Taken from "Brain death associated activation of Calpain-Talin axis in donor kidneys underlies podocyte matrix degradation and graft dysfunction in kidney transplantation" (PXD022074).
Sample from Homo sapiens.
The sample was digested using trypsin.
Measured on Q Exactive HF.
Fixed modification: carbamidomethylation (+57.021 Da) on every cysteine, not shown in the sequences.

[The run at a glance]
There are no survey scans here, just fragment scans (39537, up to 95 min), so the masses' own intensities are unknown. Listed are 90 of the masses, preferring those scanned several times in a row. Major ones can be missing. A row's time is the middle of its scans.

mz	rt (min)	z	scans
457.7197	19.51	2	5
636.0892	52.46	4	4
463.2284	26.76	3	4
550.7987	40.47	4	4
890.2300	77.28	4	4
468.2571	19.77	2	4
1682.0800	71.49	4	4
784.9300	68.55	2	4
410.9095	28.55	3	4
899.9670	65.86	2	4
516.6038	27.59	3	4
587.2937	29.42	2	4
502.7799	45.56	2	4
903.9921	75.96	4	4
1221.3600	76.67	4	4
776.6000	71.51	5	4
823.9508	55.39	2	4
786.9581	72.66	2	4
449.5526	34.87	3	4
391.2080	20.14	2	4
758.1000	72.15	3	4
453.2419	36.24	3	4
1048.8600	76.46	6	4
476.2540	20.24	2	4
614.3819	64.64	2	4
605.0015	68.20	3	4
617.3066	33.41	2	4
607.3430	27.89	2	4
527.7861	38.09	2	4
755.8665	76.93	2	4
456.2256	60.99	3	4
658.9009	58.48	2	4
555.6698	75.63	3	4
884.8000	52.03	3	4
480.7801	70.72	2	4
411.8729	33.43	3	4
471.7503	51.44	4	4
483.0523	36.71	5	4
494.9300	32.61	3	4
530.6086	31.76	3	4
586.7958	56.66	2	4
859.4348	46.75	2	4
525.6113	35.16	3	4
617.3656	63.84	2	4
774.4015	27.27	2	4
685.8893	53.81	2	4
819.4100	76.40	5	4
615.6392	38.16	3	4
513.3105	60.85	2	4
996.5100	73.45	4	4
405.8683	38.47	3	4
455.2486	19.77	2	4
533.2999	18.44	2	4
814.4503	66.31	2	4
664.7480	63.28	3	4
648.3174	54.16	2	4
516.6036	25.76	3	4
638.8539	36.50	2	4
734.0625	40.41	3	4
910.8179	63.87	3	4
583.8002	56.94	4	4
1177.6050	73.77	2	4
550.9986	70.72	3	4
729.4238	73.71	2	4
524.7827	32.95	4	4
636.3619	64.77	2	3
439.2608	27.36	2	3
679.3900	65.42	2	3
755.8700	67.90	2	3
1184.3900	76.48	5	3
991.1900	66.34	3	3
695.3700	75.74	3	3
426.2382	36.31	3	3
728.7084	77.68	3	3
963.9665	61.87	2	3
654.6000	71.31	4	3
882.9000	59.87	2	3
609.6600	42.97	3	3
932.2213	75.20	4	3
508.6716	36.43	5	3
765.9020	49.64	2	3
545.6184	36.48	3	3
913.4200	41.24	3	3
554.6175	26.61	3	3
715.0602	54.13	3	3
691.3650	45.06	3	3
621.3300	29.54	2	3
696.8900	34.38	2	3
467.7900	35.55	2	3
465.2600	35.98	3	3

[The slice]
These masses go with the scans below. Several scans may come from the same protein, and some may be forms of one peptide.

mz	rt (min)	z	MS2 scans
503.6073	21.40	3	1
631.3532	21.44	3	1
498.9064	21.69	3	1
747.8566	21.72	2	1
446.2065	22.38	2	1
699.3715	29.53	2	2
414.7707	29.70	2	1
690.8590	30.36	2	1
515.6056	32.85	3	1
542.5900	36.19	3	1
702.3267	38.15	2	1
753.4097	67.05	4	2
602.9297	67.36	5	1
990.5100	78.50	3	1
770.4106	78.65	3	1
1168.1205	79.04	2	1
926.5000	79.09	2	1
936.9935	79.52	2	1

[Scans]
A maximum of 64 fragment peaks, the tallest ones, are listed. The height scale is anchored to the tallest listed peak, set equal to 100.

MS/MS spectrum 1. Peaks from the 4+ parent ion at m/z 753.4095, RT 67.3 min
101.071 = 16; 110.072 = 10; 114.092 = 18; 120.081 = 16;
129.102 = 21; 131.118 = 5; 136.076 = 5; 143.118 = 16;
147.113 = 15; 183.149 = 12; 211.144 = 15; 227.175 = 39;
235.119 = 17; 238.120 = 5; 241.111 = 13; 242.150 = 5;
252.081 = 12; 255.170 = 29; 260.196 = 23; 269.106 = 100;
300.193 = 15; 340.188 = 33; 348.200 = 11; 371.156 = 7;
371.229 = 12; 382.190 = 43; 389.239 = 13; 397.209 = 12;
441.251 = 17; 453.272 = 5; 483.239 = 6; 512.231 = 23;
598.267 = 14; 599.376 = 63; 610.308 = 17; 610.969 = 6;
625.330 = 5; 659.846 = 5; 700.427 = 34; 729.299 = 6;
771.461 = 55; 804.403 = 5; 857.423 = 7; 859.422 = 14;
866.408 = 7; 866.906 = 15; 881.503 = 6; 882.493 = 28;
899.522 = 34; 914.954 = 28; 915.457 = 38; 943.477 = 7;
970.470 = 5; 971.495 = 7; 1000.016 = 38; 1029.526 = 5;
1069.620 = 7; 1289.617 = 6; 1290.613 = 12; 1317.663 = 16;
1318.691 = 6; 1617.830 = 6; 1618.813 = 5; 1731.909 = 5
Proposed peptides:
1) MHITDMKLPHLPGLEDLGIQATPLELK, firm
Marked peaks:
mz,ion
101.071,imm. Q
110.072,imm. H
129.102,y1-H2O
147.113,y1
183.149,LP-CO internal
211.144,LP internal
235.119,PH internal
241.111,a2
242.150,IQ internal
260.196,y2
269.106,b2
300.193,y5++
340.188,PLE internal
348.200,LPH internal
371.229,y3-H2O
382.190,b3
389.239,y3
397.209,PGLE internal
441.251,y8-H2O++
453.272,PLEL internal
483.239,b4
512.231,PGLED internal
598.267,b5
599.376,y5
610.308,b16+++
700.427,y6
729.299,b6
771.461,y7
881.503,y8-H2O
882.493,y8-NH3
899.522,y8
914.954,b16++
915.457,b16++ isotope
970.470,b8
971.495,b17++
1000.016,b18++
1069.620,y10
1317.663,b11

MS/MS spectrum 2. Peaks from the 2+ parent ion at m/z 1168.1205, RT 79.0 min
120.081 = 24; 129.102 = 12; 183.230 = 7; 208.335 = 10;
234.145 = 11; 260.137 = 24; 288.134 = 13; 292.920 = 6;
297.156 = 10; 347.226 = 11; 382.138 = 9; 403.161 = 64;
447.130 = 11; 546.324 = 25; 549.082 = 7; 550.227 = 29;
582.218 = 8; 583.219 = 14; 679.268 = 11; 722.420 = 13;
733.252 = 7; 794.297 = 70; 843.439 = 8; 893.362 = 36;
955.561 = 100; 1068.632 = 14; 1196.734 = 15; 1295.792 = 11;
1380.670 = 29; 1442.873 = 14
Proposed peptides:
1) (+26.02)-NFDFEDVFVKIPQAIAQLSK, good
Marked peaks:
mz,ion
120.081,imm. F
129.102,y1-H2O
234.145,y2
260.137,a2
288.134,b2
297.156,PQA internal
347.226,y3
403.161,b3
546.324,y5
550.227,b4
679.268,b5
794.297,b6
893.362,b7
955.561,y9
1068.632,y10
1196.734,y11
1295.792,y12
1380.670,b11
1442.873,y13

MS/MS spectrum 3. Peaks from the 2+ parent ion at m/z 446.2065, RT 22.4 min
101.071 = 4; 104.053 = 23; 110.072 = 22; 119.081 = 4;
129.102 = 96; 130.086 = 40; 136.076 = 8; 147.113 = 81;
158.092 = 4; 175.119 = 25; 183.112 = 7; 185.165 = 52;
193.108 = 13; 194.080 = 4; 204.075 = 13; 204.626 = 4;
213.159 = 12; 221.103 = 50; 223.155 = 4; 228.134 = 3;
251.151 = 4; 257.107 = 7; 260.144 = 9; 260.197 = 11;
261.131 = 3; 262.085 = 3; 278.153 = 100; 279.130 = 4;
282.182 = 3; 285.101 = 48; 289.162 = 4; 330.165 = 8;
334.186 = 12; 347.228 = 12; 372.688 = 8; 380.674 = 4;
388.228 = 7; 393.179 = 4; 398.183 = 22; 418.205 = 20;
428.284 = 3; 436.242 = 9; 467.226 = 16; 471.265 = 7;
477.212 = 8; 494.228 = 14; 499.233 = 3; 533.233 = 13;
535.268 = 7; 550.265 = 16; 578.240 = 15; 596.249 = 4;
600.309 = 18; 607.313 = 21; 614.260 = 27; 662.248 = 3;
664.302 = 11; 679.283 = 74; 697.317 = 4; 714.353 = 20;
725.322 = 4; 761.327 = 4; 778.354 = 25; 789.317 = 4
Proposed peptides:
1) M(+15.99)HITDMK, firm
Marked peaks:
mz,ion
104.053,imm. M
110.072,imm. H
129.102,y1-H2O
130.086,y1-NH3
147.113,y1
221.103,b2-CH4SO
257.107,a2
260.144,y2-H2O
278.153,y2
285.101,b2
330.165,ITD internal
334.186,b3-CH4SO
372.688,y6++
393.179,y3
398.183,b3
467.226,HITD internal
494.228,y4
499.233,b4
550.265,b5-CH4SO
596.249,b5-H2O
607.313,y5
614.260,b5

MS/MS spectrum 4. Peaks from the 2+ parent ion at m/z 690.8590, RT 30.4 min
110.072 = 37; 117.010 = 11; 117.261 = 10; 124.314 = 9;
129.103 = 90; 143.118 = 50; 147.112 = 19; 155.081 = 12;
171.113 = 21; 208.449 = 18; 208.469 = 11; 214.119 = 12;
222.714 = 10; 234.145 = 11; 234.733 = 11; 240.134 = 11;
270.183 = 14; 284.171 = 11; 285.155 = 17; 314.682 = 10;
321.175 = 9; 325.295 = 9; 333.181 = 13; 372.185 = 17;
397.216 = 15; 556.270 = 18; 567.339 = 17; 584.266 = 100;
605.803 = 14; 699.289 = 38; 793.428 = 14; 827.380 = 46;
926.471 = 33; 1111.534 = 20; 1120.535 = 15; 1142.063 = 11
Proposed peptides:
1) GIVNAVKDPDAN(-17.03)GK, fair
Marked peaks:
mz,ion
129.103,y1-H2O
143.118,a2
147.112,y1
171.113,b2
214.119,VN internal
270.183,b3
285.155,VNA internal
372.185,y4
556.270,y11++
584.266,y6
605.803,y12++
699.289,y7
827.380,y8
1111.534,y11

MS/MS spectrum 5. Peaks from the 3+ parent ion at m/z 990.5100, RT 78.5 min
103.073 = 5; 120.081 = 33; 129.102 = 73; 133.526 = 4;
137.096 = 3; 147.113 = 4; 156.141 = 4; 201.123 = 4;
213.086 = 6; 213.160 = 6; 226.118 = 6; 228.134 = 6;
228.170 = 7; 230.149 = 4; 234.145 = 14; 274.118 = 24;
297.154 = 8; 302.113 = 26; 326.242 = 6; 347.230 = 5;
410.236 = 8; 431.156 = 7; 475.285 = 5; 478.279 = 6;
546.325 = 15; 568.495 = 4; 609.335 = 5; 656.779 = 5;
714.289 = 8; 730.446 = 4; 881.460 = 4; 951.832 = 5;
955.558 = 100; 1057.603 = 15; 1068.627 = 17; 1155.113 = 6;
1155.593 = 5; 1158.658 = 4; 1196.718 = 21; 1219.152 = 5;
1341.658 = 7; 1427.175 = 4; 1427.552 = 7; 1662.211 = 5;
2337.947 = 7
Proposed peptides:
1) DWETKNFDFEDVFVKIPQAIAQLSK via the M+1 peak, firm
Marked peaks:
mz,ion
120.081,imm. F
129.102,y1-H2O
147.113,y1
201.123,LS internal
226.118,PQ internal
228.170,VK internal
230.149,TK internal
234.145,y2
274.118,a2
297.154,PQA internal
302.113,b2
347.230,y3
410.236,IPQA internal
431.156,b3
475.285,y4
478.279,y9++
546.325,y5
609.335,PQAIAQ internal
656.779,b10++
714.289,b11++
730.446,y7
951.832,y24+++
955.558,y9
1068.627,y10
1155.113,y20++
1196.718,y11
1219.152,y21++
1427.552,b11

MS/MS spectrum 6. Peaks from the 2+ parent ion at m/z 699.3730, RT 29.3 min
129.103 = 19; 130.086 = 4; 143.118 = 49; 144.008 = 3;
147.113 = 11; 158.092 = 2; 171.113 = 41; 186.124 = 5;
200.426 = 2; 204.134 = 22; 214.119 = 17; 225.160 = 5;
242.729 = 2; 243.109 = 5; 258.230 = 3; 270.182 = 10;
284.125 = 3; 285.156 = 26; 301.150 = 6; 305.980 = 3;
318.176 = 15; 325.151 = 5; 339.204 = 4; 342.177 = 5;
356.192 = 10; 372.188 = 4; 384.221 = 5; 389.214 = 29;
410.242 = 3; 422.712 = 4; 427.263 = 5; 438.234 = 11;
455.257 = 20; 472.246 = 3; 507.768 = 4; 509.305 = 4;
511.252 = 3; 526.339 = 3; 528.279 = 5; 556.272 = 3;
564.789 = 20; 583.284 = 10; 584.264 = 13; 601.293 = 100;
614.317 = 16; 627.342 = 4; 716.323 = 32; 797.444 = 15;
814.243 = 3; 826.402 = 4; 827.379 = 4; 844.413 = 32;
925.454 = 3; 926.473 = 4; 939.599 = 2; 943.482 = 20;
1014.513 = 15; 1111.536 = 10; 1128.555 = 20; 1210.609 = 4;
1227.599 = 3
Proposed peptides:
1) GIVNAVKDPDANGK, firm
Marked peaks:
mz,ion
129.103,y1-H2O
130.086,y1-NH3
143.118,a2
147.113,y1
171.113,b2
186.124,y2-H2O
204.134,y2
214.119,VN internal
243.109,ANG internal
270.182,b3
284.125,PDA internal
285.156,VNA internal
301.150,y3-NH3
318.176,y3
372.188,y4-NH3
384.221,b4
389.214,y4
422.712,y8++
427.263,a5
438.234,b5-NH3
455.257,b5
472.246,y9++
507.768,y10++
556.272,y11-NH3++
564.789,y11++
583.284,y6-H2O
584.264,y6-NH3
601.293,y6
614.317,y12++
716.323,y7
797.444,b8
826.402,y8-H2O
827.379,y8-NH3
844.413,y8
926.473,y9-NH3
943.482,y9
1014.513,y10
1111.536,y11-NH3
1128.555,y11
1210.609,y12-NH3

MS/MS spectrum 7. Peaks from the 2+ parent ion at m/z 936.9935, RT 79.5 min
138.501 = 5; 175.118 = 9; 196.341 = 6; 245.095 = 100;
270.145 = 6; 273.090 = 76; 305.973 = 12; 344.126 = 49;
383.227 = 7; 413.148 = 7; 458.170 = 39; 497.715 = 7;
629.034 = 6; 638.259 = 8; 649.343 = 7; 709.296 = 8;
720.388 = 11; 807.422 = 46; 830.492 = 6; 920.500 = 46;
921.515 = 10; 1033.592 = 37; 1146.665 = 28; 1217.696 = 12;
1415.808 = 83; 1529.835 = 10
Proposed peptides:
1) (+26.02)-DMANPTALLLSAVMMLR, good
Marked peaks:
mz,ion
175.118,y1
245.095,a2
270.145,PTA internal
273.090,b2
344.126,b3
383.227,PTAL internal
458.170,b4
638.259,b6-H2O
649.343,y5
709.296,b7-H2O
720.388,y6
807.422,y7
920.500,y8
1033.592,y9
1146.665,y10
1217.696,y11
1415.808,y13
1529.835,y14

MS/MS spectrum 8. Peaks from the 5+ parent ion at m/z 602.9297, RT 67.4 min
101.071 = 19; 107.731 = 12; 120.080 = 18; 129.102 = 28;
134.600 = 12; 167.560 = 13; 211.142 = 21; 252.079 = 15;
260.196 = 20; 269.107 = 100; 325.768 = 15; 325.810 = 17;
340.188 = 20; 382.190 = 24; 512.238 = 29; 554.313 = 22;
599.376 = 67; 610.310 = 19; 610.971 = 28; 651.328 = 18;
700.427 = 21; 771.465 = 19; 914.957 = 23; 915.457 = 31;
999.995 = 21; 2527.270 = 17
Same neutral mass as scan 1, at another charge and at about the same time. Shared peaks include that scan's b3, b16++, b16+++, b18++, y2, y5, y6 and y7.
Proposed peptides:
1) MHITDMKLPHLPGLEDLGIQATPLELK, good
Marked peaks:
mz,ion
101.071,imm. Q
129.102,y1-H2O
211.142,LP internal
260.196,y2
269.107,b2
340.188,PLE internal
382.190,b3
512.238,PGLED internal
599.376,y5
610.310,b16+++
700.427,y6
771.465,y7
914.957,b16++
915.457,b16++ isotope
999.995,b18++

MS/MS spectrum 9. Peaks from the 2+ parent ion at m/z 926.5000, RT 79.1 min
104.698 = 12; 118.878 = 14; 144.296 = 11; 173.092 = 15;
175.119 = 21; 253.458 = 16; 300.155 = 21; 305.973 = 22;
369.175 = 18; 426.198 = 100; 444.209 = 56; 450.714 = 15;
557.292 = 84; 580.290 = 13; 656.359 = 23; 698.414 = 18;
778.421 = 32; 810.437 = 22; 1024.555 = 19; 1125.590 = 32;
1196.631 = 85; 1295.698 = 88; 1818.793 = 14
Proposed peptides:
1) (+26.02)-SSVSGIVATVFGATGFLGR, tentative
Marked peaks:
mz,ion
173.092,a2
175.119,y1
300.155,b3
369.175,b4-H2O
426.198,b5-H2O
444.209,b5
557.292,b6
656.359,b7
778.421,y8
810.437,b9-H2O
1024.555,y10
1125.590,y11
1196.631,y12
1295.698,y13

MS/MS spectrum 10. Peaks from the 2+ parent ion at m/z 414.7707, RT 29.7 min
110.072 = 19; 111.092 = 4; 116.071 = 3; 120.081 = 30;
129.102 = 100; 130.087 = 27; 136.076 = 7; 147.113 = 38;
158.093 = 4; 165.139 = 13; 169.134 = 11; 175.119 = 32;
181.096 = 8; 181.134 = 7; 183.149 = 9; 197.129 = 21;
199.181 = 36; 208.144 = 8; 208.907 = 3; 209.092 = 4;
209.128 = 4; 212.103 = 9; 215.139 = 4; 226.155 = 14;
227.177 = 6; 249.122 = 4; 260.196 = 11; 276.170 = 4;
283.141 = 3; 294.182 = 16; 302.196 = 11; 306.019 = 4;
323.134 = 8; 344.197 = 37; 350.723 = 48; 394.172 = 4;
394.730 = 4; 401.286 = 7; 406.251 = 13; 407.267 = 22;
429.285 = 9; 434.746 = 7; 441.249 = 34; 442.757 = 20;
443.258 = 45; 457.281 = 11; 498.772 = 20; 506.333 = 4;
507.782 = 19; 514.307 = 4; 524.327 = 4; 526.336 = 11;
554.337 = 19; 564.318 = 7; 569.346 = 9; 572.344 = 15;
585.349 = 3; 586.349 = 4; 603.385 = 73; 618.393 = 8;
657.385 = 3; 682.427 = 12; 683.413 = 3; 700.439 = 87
Proposed peptides:
1) KPPVFLK, firm
Marked peaks:
mz,ion
120.081,imm. F
129.102,y1-H2O
130.087,y1-NH3
147.113,y1
169.134,PV-CO internal
197.129,PV internal
208.144,b2-H2O
209.128,b2-NH3
226.155,b2
260.196,y2
276.170,b5-H2O++
294.182,PPV internal
302.196,y5++
344.197,PVF internal
350.723,y6++
407.267,y3
441.249,PPVF internal
457.281,PVFL internal
506.333,y4
554.337,PPVFL internal
569.346,b5
603.385,y5
682.427,b6
683.413,y6-NH3
700.439,y6

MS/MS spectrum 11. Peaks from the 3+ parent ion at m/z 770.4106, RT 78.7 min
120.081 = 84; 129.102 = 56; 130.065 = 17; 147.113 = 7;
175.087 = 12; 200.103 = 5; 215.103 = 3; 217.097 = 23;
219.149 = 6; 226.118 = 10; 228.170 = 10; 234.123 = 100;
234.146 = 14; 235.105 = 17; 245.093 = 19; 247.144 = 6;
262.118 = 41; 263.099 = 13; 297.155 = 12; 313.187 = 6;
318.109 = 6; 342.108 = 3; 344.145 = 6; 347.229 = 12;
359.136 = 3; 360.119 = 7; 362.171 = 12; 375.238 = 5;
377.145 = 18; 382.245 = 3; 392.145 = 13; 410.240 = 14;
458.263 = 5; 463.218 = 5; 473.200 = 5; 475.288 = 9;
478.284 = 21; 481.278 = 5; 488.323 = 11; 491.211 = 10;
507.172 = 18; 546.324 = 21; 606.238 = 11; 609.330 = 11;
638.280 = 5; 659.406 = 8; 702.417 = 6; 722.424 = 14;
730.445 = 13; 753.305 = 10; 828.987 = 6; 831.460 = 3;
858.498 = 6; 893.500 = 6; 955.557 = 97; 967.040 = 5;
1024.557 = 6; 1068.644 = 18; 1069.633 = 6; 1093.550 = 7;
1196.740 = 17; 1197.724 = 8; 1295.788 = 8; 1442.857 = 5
Against scan 2, this peptide measures about 26.02 Da lighter. The peaks in common include that scan's y2, y3, y5, y9, y10, y11, y12 and y13. Moved by the same mass: that scan's b2 to 262.118, b3 to 377.145.
Proposed peptides:
1) NFDFEDVFVKIPQAIAQLSK, firm
Marked peaks:
mz,ion
120.081,imm. F
129.102,y1-H2O
147.113,y1
200.103,QA internal
215.103,DV internal
219.149,VF-CO internal
226.118,PQ internal
228.170,VK internal
234.123,a2
234.146,y2
245.093,b2-NH3
247.144,VF internal
262.118,b2
297.155,PQA internal
313.187,QAI internal
344.145,EDV internal
347.229,y3
359.136,b3-H2O
360.119,b3-NH3
362.171,DVF internal
375.238,FVK internal
377.145,b3
392.145,DFE internal
410.240,IPQA internal
458.263,y4-NH3
475.288,y4
478.284,y9++
481.278,PQAIA internal
488.323,FVKI internal
491.211,FEDV internal
507.172,DFED internal
546.324,y5
659.406,y6
730.445,y7
828.987,y15++
858.498,y8
893.500,y16++
955.557,y9
967.040,y17++
1024.557,y18++
1068.644,y10
1196.740,y11
1295.788,y12
1442.857,y13

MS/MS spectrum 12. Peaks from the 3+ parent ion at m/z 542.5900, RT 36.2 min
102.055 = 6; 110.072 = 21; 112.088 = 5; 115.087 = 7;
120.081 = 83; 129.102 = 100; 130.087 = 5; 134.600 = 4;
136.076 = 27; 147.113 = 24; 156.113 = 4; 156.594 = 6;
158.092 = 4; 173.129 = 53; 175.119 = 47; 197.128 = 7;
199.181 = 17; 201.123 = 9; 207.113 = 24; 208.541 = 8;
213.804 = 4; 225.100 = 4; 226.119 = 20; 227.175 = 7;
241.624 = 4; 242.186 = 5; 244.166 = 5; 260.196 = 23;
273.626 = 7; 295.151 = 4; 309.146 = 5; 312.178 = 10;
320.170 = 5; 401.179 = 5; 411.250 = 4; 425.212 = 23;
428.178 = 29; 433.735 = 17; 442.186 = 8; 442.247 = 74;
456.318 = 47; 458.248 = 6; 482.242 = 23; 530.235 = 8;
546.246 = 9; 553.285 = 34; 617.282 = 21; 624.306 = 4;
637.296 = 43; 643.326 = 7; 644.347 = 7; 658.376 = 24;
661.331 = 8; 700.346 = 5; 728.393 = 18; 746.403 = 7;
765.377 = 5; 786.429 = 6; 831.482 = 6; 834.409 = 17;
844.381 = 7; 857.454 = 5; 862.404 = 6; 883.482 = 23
Proposed peptides:
1) EDRFLNSFASM(+15.99)HR, firm
Marked peaks:
mz,ion
102.055,a1
110.072,imm. H
112.088,imm. R-NH3
120.081,imm. F
156.594,y2++
158.092,y1-NH3
175.119,y1
273.626,y4++
295.151,y2-NH3
309.146,y5++
312.178,y2
401.179,b3
442.186,y3-NH3
530.235,b4-H2O
546.246,y4
553.285,y5-CH4SO
617.282,y5
643.326,b5-H2O
661.331,b5
834.409,a7
862.404,b7

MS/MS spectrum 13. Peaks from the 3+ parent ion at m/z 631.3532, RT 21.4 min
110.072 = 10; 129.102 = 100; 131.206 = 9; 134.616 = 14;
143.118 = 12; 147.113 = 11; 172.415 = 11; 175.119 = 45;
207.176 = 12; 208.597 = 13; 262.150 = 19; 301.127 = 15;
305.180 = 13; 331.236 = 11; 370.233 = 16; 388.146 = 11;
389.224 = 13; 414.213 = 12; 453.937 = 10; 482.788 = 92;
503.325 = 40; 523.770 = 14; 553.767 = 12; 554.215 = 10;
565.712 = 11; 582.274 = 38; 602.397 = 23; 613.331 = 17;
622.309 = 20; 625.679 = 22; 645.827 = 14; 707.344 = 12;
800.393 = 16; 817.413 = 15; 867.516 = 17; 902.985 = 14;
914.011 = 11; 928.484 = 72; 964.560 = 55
Proposed peptides:
1) AVAREESGKPGAHVT(+27.99)VKK, speculative
2) AVAREESGKPGAHVTVK(+27.99)K, speculative
Marked peaks (top candidate):
mz,ion
110.072,imm. H
129.102,y1-H2O
143.118,a2
147.113,y1
370.233,y6++
482.788,y9++
503.325,y4
602.397,y5
625.679,parent-NH3+++
645.827,b13++
800.393,b8
867.516,y8
928.484,b9
964.560,y9

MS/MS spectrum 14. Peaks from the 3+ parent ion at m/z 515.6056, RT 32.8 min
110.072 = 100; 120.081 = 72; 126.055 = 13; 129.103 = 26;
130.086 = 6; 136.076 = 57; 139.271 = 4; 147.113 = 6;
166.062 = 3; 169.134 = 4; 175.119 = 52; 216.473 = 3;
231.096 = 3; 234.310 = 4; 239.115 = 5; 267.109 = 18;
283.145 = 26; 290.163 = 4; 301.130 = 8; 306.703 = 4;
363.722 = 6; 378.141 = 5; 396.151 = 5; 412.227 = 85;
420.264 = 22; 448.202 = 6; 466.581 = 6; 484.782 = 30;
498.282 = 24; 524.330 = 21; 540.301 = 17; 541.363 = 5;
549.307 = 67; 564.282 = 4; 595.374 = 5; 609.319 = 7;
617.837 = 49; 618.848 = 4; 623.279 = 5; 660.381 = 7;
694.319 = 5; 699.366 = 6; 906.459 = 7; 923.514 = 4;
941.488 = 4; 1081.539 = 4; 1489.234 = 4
Proposed peptides:
1) FYHEELNAPIRR, firm
Marked peaks:
mz,ion
110.072,imm. H
120.081,imm. F
136.076,imm. Y
175.119,y1
239.115,HE-CO internal
267.109,HE internal
283.145,a2
301.130,YH internal
306.703,y5++
363.722,y6++
378.141,HEE-H2O internal
396.151,HEE internal
412.227,y10+++
420.264,y7++
448.202,b3
466.581,y11+++
484.782,y8++
524.330,y4-NH3
540.301,y9-H2O++
541.363,y4
549.307,y9++
595.374,y5-NH3
609.319,y10-NH3++
617.837,y10++
699.366,y11++

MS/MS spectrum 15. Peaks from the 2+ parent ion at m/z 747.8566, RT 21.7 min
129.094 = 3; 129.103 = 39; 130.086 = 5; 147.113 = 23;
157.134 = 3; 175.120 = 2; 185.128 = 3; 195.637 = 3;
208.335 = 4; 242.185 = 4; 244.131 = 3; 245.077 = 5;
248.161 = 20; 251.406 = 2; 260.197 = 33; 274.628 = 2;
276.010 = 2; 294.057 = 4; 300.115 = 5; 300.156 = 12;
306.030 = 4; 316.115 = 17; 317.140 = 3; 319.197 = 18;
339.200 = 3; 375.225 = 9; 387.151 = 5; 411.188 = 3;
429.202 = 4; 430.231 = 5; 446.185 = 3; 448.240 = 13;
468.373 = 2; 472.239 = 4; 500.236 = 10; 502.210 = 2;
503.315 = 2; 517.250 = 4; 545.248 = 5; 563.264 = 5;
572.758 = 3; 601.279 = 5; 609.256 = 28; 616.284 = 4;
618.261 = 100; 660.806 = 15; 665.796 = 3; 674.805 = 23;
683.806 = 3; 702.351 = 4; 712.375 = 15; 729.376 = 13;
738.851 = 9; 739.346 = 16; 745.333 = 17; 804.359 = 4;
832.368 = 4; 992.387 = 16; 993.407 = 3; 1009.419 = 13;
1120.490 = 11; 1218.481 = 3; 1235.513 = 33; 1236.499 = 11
Proposed peptides:
1) CREVAESCKDIK, firm
Marked peaks:
mz,ion
129.103,y1-H2O
130.086,y1-NH3
147.113,y1
242.185,y2-H2O
244.131,KD internal
260.197,y2
300.115,b2-NH3
300.156,EVA internal
317.140,b2
375.225,y3
429.202,EVAE internal
446.185,b3
503.315,y4
545.248,b4
609.256,b10-H2O++
616.284,b5
618.261,b10++
665.796,b11-H2O++
674.805,b11++
738.851,parent-H2O++
739.346,parent-NH3++
745.333,b6
832.368,b7
992.387,b8
1120.490,b9
1218.481,b10-NH3
1235.513,b10

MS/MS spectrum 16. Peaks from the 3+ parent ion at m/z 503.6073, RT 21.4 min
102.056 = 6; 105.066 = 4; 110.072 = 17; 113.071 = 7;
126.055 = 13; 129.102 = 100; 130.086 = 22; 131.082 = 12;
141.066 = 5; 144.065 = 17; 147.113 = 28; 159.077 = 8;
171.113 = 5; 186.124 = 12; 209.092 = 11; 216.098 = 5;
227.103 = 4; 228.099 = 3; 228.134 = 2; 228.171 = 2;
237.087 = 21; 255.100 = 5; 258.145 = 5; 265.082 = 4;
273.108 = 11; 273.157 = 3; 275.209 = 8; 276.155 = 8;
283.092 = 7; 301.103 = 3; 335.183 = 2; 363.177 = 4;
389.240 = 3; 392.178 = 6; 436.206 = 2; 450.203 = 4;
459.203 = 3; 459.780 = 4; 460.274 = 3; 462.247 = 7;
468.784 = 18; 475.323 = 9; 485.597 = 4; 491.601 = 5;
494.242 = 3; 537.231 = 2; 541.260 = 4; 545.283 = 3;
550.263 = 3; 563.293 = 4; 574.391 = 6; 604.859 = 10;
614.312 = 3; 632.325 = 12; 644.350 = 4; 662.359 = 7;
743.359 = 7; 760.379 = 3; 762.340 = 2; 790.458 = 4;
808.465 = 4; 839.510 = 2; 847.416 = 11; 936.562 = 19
Proposed peptides:
1) (+42.01)-EESGKPGAHVTVKK, fair
Marked peaks:
mz,ion
102.056,imm. E
110.072,imm. H
129.102,y1-H2O
130.086,y1-NH3
144.065,a1
147.113,y1
273.108,a2
273.157,SGK internal
275.209,y2
283.092,b2-H2O
301.103,b2
363.177,PGAH internal
459.780,y9-H2O++
460.274,y9-NH3++
462.247,PGAHV internal
468.784,y9++
475.323,y4
563.293,PGAHVT internal
574.391,y5
604.859,y12++
839.510,y8
936.562,y9

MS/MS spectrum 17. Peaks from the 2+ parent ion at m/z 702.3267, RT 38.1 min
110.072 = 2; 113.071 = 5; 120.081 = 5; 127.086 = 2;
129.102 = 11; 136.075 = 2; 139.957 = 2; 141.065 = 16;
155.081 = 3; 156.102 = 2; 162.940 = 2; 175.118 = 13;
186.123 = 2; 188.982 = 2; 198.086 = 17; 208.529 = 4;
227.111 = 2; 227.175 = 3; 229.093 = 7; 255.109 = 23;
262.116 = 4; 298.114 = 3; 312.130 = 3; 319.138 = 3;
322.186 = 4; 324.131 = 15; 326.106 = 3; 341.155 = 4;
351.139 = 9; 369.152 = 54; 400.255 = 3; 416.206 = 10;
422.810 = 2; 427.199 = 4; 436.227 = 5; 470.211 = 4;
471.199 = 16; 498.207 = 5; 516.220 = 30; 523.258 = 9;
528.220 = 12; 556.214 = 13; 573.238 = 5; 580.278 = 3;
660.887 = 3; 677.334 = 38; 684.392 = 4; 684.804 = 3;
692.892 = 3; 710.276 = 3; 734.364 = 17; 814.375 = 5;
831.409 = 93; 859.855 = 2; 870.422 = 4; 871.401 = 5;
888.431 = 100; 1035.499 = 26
Proposed peptides:
1) (+26.02)-GGGGNFGPGPGSNFR, good
Marked peaks:
mz,ion
113.071,a2
120.081,imm. F
127.086,GP-CO internal
141.065,b2
155.081,GP internal
175.118,y1
198.086,b3
227.111,a4
229.093,GGN internal
255.109,b4
262.116,NF internal
319.138,GNF internal
322.186,y2
341.155,a5
351.139,b5-H2O
369.152,b5
416.206,y8++
436.227,y3
498.207,b6-H2O
516.220,b6
523.258,y4
556.214,b7-NH3
573.238,b7
580.278,y5
677.334,y6
710.276,b9-NH3
734.364,y7
814.375,y8-NH3
831.409,y8
870.422,y9-H2O
871.401,y9-NH3
888.431,y9
1035.499,y10

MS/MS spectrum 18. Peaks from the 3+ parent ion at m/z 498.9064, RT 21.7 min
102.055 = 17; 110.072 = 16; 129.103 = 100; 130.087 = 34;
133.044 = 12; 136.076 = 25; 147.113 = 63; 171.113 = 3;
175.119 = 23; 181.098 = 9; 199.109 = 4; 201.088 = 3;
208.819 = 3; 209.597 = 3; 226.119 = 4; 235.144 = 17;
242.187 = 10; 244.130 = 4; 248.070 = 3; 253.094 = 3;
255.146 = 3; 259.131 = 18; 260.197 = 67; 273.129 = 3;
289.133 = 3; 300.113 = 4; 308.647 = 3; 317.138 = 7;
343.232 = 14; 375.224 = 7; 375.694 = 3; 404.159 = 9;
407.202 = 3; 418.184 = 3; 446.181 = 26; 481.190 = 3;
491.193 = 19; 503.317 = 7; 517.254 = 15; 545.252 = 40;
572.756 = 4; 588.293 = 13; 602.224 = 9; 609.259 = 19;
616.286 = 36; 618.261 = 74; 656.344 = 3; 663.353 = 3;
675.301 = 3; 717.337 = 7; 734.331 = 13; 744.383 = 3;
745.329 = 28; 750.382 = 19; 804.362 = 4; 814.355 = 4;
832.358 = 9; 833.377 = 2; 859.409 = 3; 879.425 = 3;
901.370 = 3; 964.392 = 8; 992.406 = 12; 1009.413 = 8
The same neutral mass as scan 15, at another charge and at about the same time. Recurring here: that scan's b5, b6, b7, b10++, y1, y2, y3 and y4.
Proposed peptides:
1) CREVAESCKDIK, firm
Marked peaks:
mz,ion
102.055,imm. E
129.103,y1-H2O
130.087,y1-NH3
133.044,a1
147.113,y1
171.113,VA internal
201.088,AE internal
242.187,y2-H2O
244.130,KD internal
248.070,SC internal
260.197,y2
273.129,b4++
289.133,CK internal
300.113,b2-NH3
308.647,b5++
317.138,b2
375.224,y3
375.694,y6++
404.159,CKD internal
418.184,a3
446.181,b3
491.193,SCKD internal
503.317,y4
517.254,a4
545.252,b4
588.293,a5
609.259,b10-H2O++
616.286,b5
618.261,b10++
663.353,y5
717.337,a6
745.329,b6
750.382,y6
804.362,a7
814.355,b7-H2O
832.358,b7
879.425,y7

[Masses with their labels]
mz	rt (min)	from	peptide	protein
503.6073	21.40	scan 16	(+42.01)-EESGKPGAHVTVKK (uncertain)	HNRNPA2B1, if the peptide is right
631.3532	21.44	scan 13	AVAREESGKPGAHVT(+27.99)VKK (only a guess)	HNRNPA2B1, if the peptide is right
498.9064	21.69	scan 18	CREVAESCKDIK	IDH3A
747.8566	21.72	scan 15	CREVAESCKDIK	IDH3A
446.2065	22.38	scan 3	M(+15.99)HITDMK	NDUFA9
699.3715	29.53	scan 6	GIVNAVKDPDANGK	NDUFA9
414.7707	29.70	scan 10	KPPVFLK	FAHD2A (or a close relative)
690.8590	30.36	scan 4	GIVNAVKDPDAN(-17.03)GK (uncertain)	NDUFA9, if the peptide is right
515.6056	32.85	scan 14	FYHEELNAPIRR	C9orf78
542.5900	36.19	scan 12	EDRFLNSFASM(+15.99)HR	NDUFA9
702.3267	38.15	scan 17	(+26.02)-GGGGNFGPGPGSNFR	HNRNPA2B1
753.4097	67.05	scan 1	MHITDMKLPHLPGLEDLGIQATPLELK	NDUFA9
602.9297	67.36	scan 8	MHITDMKLPHLPGLEDLGIQATPLELK	NDUFA9
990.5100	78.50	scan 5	DWETKNFDFEDVFVKIPQAIAQLSK via the M+1 peak	NDUFA9
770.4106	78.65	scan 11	NFDFEDVFVKIPQAIAQLSK	NDUFA9
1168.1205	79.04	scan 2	(+26.02)-NFDFEDVFVKIPQAIAQLSK	NDUFA9
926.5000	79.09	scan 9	(+26.02)-SSVSGIVATVFGATGFLGR (only a guess)	NDUFA9, if the peptide is right
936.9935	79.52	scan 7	(+26.02)-DMANPTALLLSAVMMLR	IDH3A

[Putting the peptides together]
- Scans 1, 2, 3, 5, 6, 8, 11 and 12: 6 peptides of NADH dehydrogenase [ubiquinone] 1 alpha subcomplex subunit 9, mitochondrial (NDUFA9, Q16795). These scans cover residues 133-157, 210-222, 248-261 and 322-348 of its 377 residues. Scans 4 and 9 may belong here too.
- Scans 7, 15 and 18: 2 peptides of Isocitrate dehydrogenase [NAD] subunit alpha, mitochondrial (IDH3A, P50213). These scans cover residues 215-226 and 300-316 of its 366 residues.